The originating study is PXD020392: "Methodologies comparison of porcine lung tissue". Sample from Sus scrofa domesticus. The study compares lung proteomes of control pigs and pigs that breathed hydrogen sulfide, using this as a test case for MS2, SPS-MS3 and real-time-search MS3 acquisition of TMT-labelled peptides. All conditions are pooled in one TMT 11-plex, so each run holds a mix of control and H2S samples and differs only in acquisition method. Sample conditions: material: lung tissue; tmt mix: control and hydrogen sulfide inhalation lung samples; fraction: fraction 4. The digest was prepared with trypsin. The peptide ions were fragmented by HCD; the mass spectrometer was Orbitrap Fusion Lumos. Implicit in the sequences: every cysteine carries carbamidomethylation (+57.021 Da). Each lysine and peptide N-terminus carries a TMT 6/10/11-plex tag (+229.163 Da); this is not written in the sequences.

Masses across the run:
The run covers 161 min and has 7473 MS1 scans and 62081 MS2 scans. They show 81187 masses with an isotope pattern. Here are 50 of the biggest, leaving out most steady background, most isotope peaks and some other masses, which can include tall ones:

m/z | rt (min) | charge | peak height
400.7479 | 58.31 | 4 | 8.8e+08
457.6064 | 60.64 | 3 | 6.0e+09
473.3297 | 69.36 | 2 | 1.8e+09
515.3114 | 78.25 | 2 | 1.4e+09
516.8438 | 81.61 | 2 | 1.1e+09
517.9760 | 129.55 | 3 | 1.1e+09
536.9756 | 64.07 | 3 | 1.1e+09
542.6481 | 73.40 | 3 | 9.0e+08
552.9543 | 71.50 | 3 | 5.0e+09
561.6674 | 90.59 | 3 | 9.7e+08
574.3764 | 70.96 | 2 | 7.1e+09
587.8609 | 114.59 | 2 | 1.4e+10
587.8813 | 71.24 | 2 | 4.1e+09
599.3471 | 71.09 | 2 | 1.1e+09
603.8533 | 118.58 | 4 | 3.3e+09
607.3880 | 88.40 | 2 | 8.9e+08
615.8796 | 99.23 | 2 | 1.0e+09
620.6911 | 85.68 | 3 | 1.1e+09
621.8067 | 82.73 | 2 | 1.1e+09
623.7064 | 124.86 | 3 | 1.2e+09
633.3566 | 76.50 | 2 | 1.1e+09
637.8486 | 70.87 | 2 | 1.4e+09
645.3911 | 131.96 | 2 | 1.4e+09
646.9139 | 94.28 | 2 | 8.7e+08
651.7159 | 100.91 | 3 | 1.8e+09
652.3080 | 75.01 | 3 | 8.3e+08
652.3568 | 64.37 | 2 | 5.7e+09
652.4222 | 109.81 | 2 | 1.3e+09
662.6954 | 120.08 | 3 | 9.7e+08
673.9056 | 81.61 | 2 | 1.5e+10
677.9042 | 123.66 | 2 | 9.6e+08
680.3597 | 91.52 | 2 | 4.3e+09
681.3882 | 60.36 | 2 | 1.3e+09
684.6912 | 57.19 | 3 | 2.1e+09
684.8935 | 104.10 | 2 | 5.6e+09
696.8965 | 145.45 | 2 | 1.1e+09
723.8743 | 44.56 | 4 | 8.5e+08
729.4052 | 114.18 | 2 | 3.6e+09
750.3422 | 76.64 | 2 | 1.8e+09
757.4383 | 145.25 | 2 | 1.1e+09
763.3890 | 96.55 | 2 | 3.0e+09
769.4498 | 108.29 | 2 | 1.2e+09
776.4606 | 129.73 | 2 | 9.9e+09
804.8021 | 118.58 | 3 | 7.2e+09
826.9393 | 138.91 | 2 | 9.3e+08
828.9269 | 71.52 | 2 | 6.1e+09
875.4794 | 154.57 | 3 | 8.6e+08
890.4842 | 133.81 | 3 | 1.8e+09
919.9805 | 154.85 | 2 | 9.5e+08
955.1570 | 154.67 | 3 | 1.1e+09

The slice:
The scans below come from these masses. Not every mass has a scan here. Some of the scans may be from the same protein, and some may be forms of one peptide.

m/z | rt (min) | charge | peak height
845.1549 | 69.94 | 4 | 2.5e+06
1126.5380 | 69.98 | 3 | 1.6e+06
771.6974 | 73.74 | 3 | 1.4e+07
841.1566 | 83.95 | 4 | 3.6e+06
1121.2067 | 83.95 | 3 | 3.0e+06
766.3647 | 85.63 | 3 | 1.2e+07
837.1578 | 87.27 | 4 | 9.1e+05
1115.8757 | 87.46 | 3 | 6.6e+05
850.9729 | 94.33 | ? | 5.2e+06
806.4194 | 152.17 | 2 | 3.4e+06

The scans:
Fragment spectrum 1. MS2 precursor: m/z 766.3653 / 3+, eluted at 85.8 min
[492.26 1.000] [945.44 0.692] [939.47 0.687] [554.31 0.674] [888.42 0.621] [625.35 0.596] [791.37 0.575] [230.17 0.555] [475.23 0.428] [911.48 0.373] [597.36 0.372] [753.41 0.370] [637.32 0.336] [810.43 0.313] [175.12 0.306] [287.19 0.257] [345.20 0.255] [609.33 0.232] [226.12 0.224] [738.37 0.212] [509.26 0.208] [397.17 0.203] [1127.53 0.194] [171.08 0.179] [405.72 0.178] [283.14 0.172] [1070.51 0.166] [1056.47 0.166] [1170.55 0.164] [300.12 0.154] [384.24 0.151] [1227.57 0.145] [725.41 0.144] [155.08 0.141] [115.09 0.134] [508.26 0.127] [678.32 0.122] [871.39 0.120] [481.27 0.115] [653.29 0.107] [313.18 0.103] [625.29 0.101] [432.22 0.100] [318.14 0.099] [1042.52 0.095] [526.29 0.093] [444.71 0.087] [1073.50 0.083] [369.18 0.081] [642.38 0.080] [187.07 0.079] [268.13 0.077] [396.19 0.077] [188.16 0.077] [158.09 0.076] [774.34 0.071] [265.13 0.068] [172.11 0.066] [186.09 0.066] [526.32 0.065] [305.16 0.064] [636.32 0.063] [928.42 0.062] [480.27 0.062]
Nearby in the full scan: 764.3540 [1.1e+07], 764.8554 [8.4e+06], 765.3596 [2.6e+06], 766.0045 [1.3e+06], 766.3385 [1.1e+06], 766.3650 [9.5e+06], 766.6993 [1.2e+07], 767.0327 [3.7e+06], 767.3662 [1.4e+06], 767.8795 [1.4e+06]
Sequences that fit:
#1 GPP(ox)GAQGEMGPQGPP(ox)GEP(ox)GFR (75%)
From: Collagen type IV alpha 2 chain (COL4A2, A0A8D0V5T4), if the peptide is right
Matched peaks: 492.26 y4, 945.44 y9, 939.47 b8, 554.31 b4, 888.42 y8, 625.35 b5, 791.37 y7, 230.17 intact tag, 475.23 y4-NH3, 911.48 a8, 597.36 a5, 753.41 b6, 810.43 b7, 175.12 y1, 287.19 b1, 226.12 internal PQ, 397.17 internal PP(ox)GE, 1127.53 b10, 171.08 internal P(ox)G, 283.14 internal GPQ, 1070.51 b9, 1056.47 y10-NH3, 1170.55 y11, 300.12 internal P(ox)GE, 384.24 b2, 1227.57 y12, 725.41 a6, 155.08 internal GP, 678.32 y6, 871.39 y8-NH3, 318.14 internal P(ox)GF, 1042.52 a9, 444.71 y8++, 1073.50 y10, 187.07 internal GE, 268.13 internal PP(ox)G, 396.19 y7++, 158.09 y1-NH3, 774.34 y7-NH3, 186.09 internal QG, 526.32 a4, 305.16 y2-NH3, 928.42 y9-NH3

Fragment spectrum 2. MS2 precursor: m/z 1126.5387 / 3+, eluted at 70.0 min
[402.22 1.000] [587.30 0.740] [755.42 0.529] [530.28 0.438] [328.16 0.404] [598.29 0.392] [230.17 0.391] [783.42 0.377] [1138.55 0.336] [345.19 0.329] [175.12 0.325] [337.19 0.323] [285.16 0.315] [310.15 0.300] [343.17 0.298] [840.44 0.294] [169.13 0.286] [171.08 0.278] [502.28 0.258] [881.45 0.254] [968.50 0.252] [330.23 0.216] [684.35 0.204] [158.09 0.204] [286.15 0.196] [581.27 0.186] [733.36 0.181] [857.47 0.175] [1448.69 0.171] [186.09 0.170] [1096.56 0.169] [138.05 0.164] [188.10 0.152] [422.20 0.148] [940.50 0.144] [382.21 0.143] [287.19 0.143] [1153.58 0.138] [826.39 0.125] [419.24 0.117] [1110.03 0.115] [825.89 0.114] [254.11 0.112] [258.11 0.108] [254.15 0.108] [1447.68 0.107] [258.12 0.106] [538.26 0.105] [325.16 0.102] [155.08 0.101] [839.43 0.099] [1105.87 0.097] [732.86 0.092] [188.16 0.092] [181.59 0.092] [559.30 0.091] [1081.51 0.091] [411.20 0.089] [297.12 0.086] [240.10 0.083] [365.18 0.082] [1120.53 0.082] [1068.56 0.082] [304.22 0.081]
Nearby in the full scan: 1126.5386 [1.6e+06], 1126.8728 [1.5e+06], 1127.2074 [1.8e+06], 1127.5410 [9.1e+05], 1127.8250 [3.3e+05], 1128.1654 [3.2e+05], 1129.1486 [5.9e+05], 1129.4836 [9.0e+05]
Sequences that fit:
#1 GDQGPVGQQGPVGQEGEP(ox)GRP(ox)GSP(ox)GLP(ox)GM(ox)P(ox)GR (20%)
#2 GDQGPVGQQGP(ox)VGQEGEP(ox)GRP(ox)GSP(ox)GLP(ox)GMP(ox)GR (10%)
Positional isomers that this scan does not fully resolve.
From: Collagen type IV alpha 2 chain (COL4A2, A0A8D0V5T4), if the peptide is right
Matched peaks (top candidate): 402.22 b2, 587.30 b4, 755.42 a6, 530.28 b3, 328.16 y3-NH3, 598.29 y6-CH4SO, 230.17 intact tag, 783.42 b6, 1138.55 y12-CH4SO, 345.19 y3, 175.12 y1, 285.16 internal VGQ, 840.44 b7, 502.28 a3, 881.45 y9-CH4SO, 968.50 b8, 684.35 b5, 158.09 y1-NH3, 1096.56 b9, 940.50 a8, 382.21 internal QGPV, 287.19 b1, 1153.58 b10, 258.11 internal P(ox)GS, 254.15 internal GPV, 559.30 a4, 411.20 internal QQGP, 240.10 internal P(ox)GS-H2O, 1120.53 prec-H2O+++, 1068.56 a9

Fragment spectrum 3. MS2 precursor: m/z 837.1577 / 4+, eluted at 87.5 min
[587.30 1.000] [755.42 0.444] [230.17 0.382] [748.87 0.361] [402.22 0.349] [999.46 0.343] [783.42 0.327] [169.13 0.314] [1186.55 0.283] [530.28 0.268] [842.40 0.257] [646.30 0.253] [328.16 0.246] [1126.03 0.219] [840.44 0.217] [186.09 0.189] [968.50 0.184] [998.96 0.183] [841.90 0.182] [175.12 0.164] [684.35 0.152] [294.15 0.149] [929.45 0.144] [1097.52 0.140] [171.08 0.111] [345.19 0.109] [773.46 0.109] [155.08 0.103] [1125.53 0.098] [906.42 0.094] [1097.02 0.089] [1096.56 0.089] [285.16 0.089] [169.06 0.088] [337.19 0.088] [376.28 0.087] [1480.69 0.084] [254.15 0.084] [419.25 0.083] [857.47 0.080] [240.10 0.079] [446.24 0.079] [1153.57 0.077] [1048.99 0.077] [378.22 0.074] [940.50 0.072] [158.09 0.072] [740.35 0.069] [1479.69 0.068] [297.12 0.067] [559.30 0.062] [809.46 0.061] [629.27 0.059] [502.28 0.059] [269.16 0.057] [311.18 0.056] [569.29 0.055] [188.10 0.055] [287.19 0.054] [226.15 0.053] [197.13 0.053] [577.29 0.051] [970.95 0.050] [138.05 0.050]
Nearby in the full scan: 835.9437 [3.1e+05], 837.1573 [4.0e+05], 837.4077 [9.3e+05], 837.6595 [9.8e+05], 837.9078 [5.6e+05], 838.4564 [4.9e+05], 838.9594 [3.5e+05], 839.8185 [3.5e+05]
Sequences that fit:
#1 GDQGPVGQQGPVGQEGEPGRP(ox)GSP(ox)GLP(ox)GMP(ox)GR (60%)
#2 GDQGPVGQQGPVGQEGEPGRP(ox)GSP(ox)GLPGM(ox)P(ox)GR (10%)
Positional isomers that this scan does not fully resolve.
From: Collagen type IV alpha 2 chain (COL4A2, A0A8D0V5T4), if the peptide is right
Matched peaks (top candidate): 587.30 b4, 755.42 a6, 230.17 intact tag, 748.87 y15++, 402.22 b2, 999.46 y10-NH3, 783.42 b6, 169.13 internal PV-CO, 1186.55 y12, 530.28 b3, 842.40 y17++ 13C, 646.30 y6, 328.16 y3-NH3, 1126.03 y23++ 13C, 840.44 b7, 186.09 internal QG, 968.50 b8, 998.96 y20++, 841.90 y17++, 175.12 y1, 684.35 b5, 929.45 y9, 1097.52 y22++ 13C, 171.08 internal P(ox)G, 345.19 y3, 155.08 internal GP, 1125.53 y23++, 906.42 y18++, 1097.02 y22++, 1096.56 b9, 285.16 internal VGQ, 1480.69 y15-NH3 13C, 254.15 internal GPV, 1153.57 b10, 940.50 a8, 158.09 y1-NH3, 740.35 y15-NH3++, 1479.69 y15-NH3, 559.30 a4, 629.27 y6-NH3, 502.28 a3, 311.18 internal PGR, 569.29 b4-H2O, 287.19 b1, 197.13 internal PV

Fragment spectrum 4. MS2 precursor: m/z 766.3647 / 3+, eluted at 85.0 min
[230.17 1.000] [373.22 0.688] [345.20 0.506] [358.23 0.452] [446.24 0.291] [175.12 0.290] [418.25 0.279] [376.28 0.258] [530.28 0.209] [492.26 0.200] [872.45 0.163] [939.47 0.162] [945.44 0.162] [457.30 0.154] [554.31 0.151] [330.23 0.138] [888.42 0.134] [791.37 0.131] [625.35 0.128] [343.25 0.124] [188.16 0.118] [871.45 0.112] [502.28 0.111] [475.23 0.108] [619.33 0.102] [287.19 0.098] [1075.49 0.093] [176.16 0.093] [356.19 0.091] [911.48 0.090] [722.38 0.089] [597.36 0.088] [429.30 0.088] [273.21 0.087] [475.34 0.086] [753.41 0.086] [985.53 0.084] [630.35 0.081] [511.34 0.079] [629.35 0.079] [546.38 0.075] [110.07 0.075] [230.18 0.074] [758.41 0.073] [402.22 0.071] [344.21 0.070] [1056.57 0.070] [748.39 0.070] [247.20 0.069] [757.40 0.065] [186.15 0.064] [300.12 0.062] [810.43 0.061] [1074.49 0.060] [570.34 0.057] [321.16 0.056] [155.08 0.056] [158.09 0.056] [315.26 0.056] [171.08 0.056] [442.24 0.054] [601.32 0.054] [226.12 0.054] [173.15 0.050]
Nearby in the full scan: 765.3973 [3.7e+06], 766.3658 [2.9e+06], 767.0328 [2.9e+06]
Sequences that fit:
#1 GPP(ox)GAQGEMGPQGPP(ox)GEP(ox)GFR (70%)
From: Collagen type IV alpha 2 chain (COL4A2, A0A8D0V5T4), if the peptide is right
Matched peaks: 230.17 intact tag, 175.12 y1, 492.26 y4, 939.47 b8, 945.44 y9, 554.31 b4, 888.42 y8, 791.37 y7, 625.35 b5, 475.23 y4-NH3, 287.19 b1, 911.48 a8, 597.36 a5, 753.41 b6, 810.43 b7, 158.09 y1-NH3

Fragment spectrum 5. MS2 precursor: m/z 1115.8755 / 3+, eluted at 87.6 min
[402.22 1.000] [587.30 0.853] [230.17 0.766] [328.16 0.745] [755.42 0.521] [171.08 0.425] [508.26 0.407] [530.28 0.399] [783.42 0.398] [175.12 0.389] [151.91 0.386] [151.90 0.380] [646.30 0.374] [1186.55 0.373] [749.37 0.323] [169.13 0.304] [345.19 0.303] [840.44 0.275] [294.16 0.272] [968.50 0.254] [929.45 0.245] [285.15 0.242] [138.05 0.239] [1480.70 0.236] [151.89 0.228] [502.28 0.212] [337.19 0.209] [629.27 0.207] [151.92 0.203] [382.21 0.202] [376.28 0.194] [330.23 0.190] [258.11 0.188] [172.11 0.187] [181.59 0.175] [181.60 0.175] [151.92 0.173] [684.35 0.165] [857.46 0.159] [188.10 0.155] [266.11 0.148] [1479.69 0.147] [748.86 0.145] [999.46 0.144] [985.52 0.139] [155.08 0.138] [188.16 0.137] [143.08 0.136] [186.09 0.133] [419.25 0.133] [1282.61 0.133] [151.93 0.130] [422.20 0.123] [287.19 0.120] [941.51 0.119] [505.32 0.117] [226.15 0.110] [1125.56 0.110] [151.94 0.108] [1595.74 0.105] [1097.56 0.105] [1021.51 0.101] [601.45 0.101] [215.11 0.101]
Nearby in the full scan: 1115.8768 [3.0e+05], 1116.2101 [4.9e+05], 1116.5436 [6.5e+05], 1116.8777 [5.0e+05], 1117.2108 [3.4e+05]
Sequences that fit:
#1 GDQGPVGQQGPVGQEGEPGRP(ox)GSP(ox)GLP(ox)GMP(ox)GR (35%)
From: Collagen type IV alpha 2 chain (COL4A2, A0A8D0V5T4), if the peptide is right
Matched peaks: 402.22 b2, 587.30 b4, 230.17 intact tag, 328.16 y3-NH3, 755.42 a6, 171.08 internal P(ox)G, 530.28 b3, 783.42 b6, 175.12 y1, 646.30 y6, 1186.55 y12, 345.19 y3, 840.44 b7, 968.50 b8, 929.45 y9, 285.15 internal VGQ, 1480.70 y15-NH3 13C, 502.28 a3, 629.27 y6-NH3, 382.21 internal QGPV, 258.11 internal QE, 684.35 b5, 1479.69 y15-NH3, 748.86 y15++, 999.46 y10-NH3, 155.08 internal GP, 143.08 internal P(ox)G-CO, 186.09 internal QG, 287.19 b1, 215.11 y2-NH3

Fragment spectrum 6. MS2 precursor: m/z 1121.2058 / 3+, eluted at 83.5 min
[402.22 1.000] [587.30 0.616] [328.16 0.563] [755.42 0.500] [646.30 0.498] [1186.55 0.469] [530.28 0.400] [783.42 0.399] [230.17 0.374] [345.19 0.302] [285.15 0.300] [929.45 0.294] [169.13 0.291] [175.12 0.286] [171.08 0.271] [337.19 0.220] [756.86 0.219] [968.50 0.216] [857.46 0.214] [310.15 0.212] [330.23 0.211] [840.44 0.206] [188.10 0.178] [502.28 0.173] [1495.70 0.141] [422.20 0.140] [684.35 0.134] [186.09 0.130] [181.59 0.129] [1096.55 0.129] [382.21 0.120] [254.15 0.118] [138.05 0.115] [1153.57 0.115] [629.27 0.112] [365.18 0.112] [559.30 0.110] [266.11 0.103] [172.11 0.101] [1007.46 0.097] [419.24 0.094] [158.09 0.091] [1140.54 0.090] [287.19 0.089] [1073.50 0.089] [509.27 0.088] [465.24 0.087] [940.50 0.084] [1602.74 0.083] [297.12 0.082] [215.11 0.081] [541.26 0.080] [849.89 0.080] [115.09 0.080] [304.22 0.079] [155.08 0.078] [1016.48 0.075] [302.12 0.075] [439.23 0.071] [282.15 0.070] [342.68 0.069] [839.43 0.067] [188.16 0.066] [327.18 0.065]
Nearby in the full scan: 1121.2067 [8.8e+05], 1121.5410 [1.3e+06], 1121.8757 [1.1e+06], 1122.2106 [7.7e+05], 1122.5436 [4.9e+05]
Sequences that fit:
#1 GDQGPVGQQGPVGQEGEP(ox)GRP(ox)GSP(ox)GLP(ox)GMP(ox)GR (65%)
#2 GDQGPVGQQGPVGQEGEP(ox)GRP(ox)GSP(ox)GLPGM(ox)P(ox)GR (5%)
Positional isomers that this scan does not fully resolve.
From: Collagen type IV alpha 2 chain (COL4A2, A0A8D0V5T4), if the peptide is right
Matched peaks (top candidate): 402.22 b2, 587.30 b4, 328.16 y3-NH3, 755.42 a6, 646.30 y6, 1186.55 y12, 530.28 b3, 783.42 b6, 230.17 intact tag, 345.19 y3, 285.15 internal VGQ, 929.45 y9, 175.12 y1, 171.08 internal P(ox)G, 756.86 y15++, 968.50 b8, 840.44 b7, 502.28 a3, 1495.70 y15-NH3, 684.35 b5, 186.09 internal QG, 1096.55 b9, 382.21 internal QGPV, 254.15 internal GPV, 1153.57 b10, 629.27 y6-NH3, 559.30 a4, 158.09 y1-NH3, 287.19 b1, 1073.50 y11, 940.50 a8, 215.11 y2-NH3, 541.26 internal P(ox)GSP(ox)GL, 849.89 y17++, 155.08 internal GP, 1016.48 y10, 302.12 internal P(ox)GM, 327.18 y3-H2O

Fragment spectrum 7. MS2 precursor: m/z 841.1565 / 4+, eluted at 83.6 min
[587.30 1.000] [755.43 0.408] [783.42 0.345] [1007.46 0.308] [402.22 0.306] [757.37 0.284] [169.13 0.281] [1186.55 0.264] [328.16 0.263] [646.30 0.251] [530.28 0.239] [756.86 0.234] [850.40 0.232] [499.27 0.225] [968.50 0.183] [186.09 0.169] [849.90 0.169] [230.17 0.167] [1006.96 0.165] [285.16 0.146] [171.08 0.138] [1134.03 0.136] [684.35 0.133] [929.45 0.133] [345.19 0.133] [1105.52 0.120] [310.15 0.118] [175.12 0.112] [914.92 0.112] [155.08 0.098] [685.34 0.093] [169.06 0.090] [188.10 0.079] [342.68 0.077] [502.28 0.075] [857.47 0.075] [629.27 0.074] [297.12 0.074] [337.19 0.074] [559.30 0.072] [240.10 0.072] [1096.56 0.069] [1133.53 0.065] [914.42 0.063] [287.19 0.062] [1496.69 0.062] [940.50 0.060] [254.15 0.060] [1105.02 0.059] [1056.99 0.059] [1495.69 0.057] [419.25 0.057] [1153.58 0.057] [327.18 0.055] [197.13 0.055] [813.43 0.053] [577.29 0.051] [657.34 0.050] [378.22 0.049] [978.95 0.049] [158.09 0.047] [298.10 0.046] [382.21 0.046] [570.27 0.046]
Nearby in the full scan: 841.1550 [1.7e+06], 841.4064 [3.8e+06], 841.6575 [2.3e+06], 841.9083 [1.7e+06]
Sequences that fit:
#1 GDQGPVGQQGPVGQEGEP(ox)GRP(ox)GSP(ox)GLP(ox)GMP(ox)GR (60%)
#2 GDQGPVGQQGPVGQEGEP(ox)GRP(ox)GSP(ox)GLPGM(ox)P(ox)GR (10%)
Positional isomers that this scan does not fully resolve.
From: Collagen type IV alpha 2 chain (COL4A2, A0A8D0V5T4), if the peptide is right
Matched peaks (top candidate): 587.30 b4, 755.43 a6, 783.42 b6, 1007.46 y20++ 13C, 402.22 b2, 757.37 y15++ 13C, 169.13 internal PV-CO, 1186.55 y12, 328.16 y3-NH3, 646.30 y6, 530.28 b3, 756.86 y15++, 850.40 y17++ 13C, 968.50 b8, 186.09 internal QG, 849.90 y17++, 230.17 intact tag, 1006.96 y20++, 285.16 internal VGQ, 171.08 internal P(ox)G, 1134.03 y23++ 13C, 684.35 b5, 929.45 y9, 345.19 y3, 1105.52 y22++ 13C, 175.12 y1, 914.92 y18++ 13C, 155.08 internal GP, 502.28 a3, 629.27 y6-NH3, 559.30 a4, 1096.56 b9, 1133.53 y23++, 914.42 y18++, 287.19 b1, 1496.69 y15-NH3 13C, 940.50 a8, 254.15 internal GPV, 1105.02 y22++, 1495.69 y15-NH3, 1153.58 b10, 327.18 y3-H2O, 197.13 internal PV, 158.09 y1-NH3, 382.21 internal QGPV, 570.27 b4-NH3

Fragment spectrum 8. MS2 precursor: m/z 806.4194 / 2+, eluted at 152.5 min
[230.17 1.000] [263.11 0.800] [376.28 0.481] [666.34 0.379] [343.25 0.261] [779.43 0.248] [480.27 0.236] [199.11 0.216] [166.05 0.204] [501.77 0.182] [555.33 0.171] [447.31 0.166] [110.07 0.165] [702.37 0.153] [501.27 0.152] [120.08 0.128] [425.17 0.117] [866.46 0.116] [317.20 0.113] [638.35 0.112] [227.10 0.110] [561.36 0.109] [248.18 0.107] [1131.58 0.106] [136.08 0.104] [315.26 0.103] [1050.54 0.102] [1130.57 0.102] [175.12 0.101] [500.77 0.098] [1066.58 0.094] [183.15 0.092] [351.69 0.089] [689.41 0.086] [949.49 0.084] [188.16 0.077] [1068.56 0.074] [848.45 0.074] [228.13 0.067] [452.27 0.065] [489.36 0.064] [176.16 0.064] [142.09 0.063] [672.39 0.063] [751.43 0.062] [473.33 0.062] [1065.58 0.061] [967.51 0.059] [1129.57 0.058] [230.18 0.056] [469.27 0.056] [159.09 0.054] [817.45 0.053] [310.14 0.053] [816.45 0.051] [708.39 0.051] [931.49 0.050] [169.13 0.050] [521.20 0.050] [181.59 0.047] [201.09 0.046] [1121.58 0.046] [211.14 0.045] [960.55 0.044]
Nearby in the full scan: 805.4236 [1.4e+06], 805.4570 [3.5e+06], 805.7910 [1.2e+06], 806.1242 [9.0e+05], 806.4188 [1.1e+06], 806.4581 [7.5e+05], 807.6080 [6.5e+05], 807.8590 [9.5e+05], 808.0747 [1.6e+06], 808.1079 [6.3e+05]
Sequences that fit:
#1 SYWLSTTAPLPM(ox) (75%)
#2 SYWLSTTAPIPM(ox) (20%)
The I/L forms fit the peaks equally well.
From: Collagen type IV alpha 2 chain (COL4A2, A0A8D0V5T4)
Matched peaks (top candidate): 230.17 intact tag, 263.11 y2, 666.34 b3, 779.43 b4, 480.27 b2, 199.11 y2-CH4SO, 166.05 y1, 866.46 b5, 317.20 b1, 638.35 a3, 136.08 Imm-Y, 1050.54 b7-H2O, 949.49 b6-H2O, 1068.56 b7, 848.45 b5-H2O, 452.27 a2, 751.43 a4, 967.51 b6, 159.09 Imm-W, 1121.58 b8-H2O

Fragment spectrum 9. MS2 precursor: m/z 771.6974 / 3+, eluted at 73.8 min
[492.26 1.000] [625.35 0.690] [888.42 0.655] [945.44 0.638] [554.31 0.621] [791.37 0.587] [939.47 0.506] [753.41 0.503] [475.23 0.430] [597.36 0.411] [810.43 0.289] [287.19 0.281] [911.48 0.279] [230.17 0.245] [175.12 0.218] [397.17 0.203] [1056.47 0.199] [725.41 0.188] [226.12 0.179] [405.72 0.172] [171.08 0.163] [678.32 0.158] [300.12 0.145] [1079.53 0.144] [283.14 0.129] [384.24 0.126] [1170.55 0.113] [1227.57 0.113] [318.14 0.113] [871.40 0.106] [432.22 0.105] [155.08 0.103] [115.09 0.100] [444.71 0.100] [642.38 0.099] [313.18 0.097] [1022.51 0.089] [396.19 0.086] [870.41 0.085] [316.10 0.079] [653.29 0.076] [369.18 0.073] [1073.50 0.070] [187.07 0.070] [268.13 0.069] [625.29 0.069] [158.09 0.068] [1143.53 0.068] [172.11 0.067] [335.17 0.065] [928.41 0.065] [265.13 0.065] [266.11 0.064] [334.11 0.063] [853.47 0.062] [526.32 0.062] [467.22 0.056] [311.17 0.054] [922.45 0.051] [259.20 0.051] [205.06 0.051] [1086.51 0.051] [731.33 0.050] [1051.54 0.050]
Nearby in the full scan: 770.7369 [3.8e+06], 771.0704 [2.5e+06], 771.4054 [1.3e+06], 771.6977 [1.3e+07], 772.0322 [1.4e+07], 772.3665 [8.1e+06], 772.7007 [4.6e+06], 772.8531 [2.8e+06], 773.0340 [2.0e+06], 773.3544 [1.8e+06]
Sequences that fit:
#1 GPP(ox)GAQGEM(ox)GPQGPP(ox)GEP(ox)GFR (75%)
From: Collagen type IV alpha 2 chain (COL4A2, A0A8D0V5T4), if the peptide is right
Matched peaks: 492.26 y4, 625.35 b5, 888.42 y8, 945.44 y9, 554.31 b4, 791.37 y7, 939.47 b8, 753.41 b6, 475.23 y4-NH3, 597.36 a5, 810.43 b7, 287.19 b1, 911.48 a8, 230.17 intact tag, 175.12 y1, 397.17 internal PP(ox)GE, 1056.47 y10-NH3, 725.41 a6, 226.12 internal PQ, 171.08 internal P(ox)G, 678.32 y6, 300.12 internal P(ox)GE, 1079.53 b10-CH4SO, 283.14 internal GPQ, 384.24 b2, 1170.55 y11, 1227.57 y12, 318.14 internal P(ox)GF, 871.40 y8-NH3, 155.08 internal GP, 444.71 y8++, 1022.51 b9-CH4SO, 396.19 y7++, 870.41 y8-H2O, 316.10 internal GEM(ox)-H2O, 1073.50 y10, 187.07 internal GE, 268.13 internal PP(ox)G, 158.09 y1-NH3, 1143.53 b10, 928.41 y9-NH3, 334.11 internal GEM(ox), 526.32 a4, 467.22 internal PP(ox)GAQ, 922.45 b8-NH3, 259.20 a1, 205.06 internal M(ox)G, 1086.51 b9

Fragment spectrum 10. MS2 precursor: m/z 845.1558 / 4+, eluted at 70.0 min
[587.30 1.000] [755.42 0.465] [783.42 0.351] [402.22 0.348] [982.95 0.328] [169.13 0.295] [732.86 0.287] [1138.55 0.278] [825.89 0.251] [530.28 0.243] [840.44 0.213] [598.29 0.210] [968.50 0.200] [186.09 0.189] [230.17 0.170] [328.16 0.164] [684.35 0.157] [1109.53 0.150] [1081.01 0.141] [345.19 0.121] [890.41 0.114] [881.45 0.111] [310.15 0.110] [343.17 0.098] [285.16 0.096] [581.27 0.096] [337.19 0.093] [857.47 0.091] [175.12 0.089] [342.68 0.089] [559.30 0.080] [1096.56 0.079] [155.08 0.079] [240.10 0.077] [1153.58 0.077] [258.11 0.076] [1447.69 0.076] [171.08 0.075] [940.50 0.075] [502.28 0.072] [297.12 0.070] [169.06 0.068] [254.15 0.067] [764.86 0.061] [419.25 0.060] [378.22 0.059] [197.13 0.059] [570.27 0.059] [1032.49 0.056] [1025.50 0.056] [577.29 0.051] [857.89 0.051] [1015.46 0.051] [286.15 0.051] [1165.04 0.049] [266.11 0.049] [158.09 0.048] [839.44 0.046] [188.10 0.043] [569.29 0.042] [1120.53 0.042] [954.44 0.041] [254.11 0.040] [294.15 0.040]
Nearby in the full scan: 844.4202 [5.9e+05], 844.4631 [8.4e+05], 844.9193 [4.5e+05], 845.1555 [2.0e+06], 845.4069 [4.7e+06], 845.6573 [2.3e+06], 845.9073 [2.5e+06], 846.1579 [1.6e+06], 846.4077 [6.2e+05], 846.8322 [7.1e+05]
Sequences that fit:
#1 GDQGPVGQQGPVGQEGEP(ox)GRP(ox)GSP(ox)GLP(ox)GM(ox)P(ox)GR (35%)
From: Collagen type IV alpha 2 chain (COL4A2, A0A8D0V5T4), if the peptide is right
Matched peaks: 587.30 b4, 755.42 a6, 783.42 b6, 402.22 b2, 169.13 internal PV-CO, 732.86 y15-CH4SO++, 1138.55 y12-CH4SO, 825.89 y17-CH4SO++, 530.28 b3, 840.44 b7, 598.29 y6-CH4SO, 968.50 b8, 186.09 internal QG, 230.17 intact tag, 328.16 y3-NH3, 684.35 b5, 345.19 y3, 881.45 y9-CH4SO, 285.16 internal VGQ, 175.12 y1, 559.30 a4, 1096.56 b9, 155.08 internal GP, 240.10 internal QE-H2O, 1153.58 b10, 258.11 internal QE, 171.08 internal P(ox)G, 940.50 a8, 502.28 a3, 254.15 internal GPV, 764.86 y15++, 197.13 internal PV, 570.27 b4-NH3, 1025.50 y11-CH4SO, 857.89 y17++, 1015.46 y10-NH3, 1165.04 b22-NH3++, 158.09 y1-NH3, 569.29 b4-H2O

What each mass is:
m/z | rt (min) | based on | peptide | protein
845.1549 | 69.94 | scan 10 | GDQGPVGQQGPVGQEGEP(ox)GRP(ox)GSP(ox)GLP(ox)GM(ox)P(ox)GR (only a guess) | COL4A2, if the peptide is right
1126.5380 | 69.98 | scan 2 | GDQGPVGQQGPVGQEGEP(ox)GRP(ox)GSP(ox)GLP(ox)GM(ox)P(ox)GR (only a guess) | COL4A2, if the peptide is right
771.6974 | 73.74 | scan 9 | GPP(ox)GAQGEM(ox)GPQGPP(ox)GEP(ox)GFR (uncertain) | COL4A2, if the peptide is right
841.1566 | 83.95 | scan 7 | GDQGPVGQQGPVGQEGEP(ox)GRP(ox)GSP(ox)GLP(ox)GMP(ox)GR (uncertain) | COL4A2, if the peptide is right
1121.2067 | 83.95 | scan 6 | GDQGPVGQQGPVGQEGEP(ox)GRP(ox)GSP(ox)GLP(ox)GMP(ox)GR (uncertain) | COL4A2, if the peptide is right
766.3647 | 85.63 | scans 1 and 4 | GPP(ox)GAQGEMGPQGPP(ox)GEP(ox)GFR (uncertain) | COL4A2, if the peptide is right
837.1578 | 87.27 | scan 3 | GDQGPVGQQGPVGQEGEPGRP(ox)GSP(ox)GLP(ox)GMP(ox)GR (uncertain) | COL4A2, if the peptide is right
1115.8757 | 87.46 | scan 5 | GDQGPVGQQGPVGQEGEPGRP(ox)GSP(ox)GLP(ox)GMP(ox)GR (only a guess) | COL4A2, if the peptide is right
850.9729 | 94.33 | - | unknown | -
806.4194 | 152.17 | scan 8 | SYWLSTTAPLPM(ox) (I or L uncertain) | COL4A2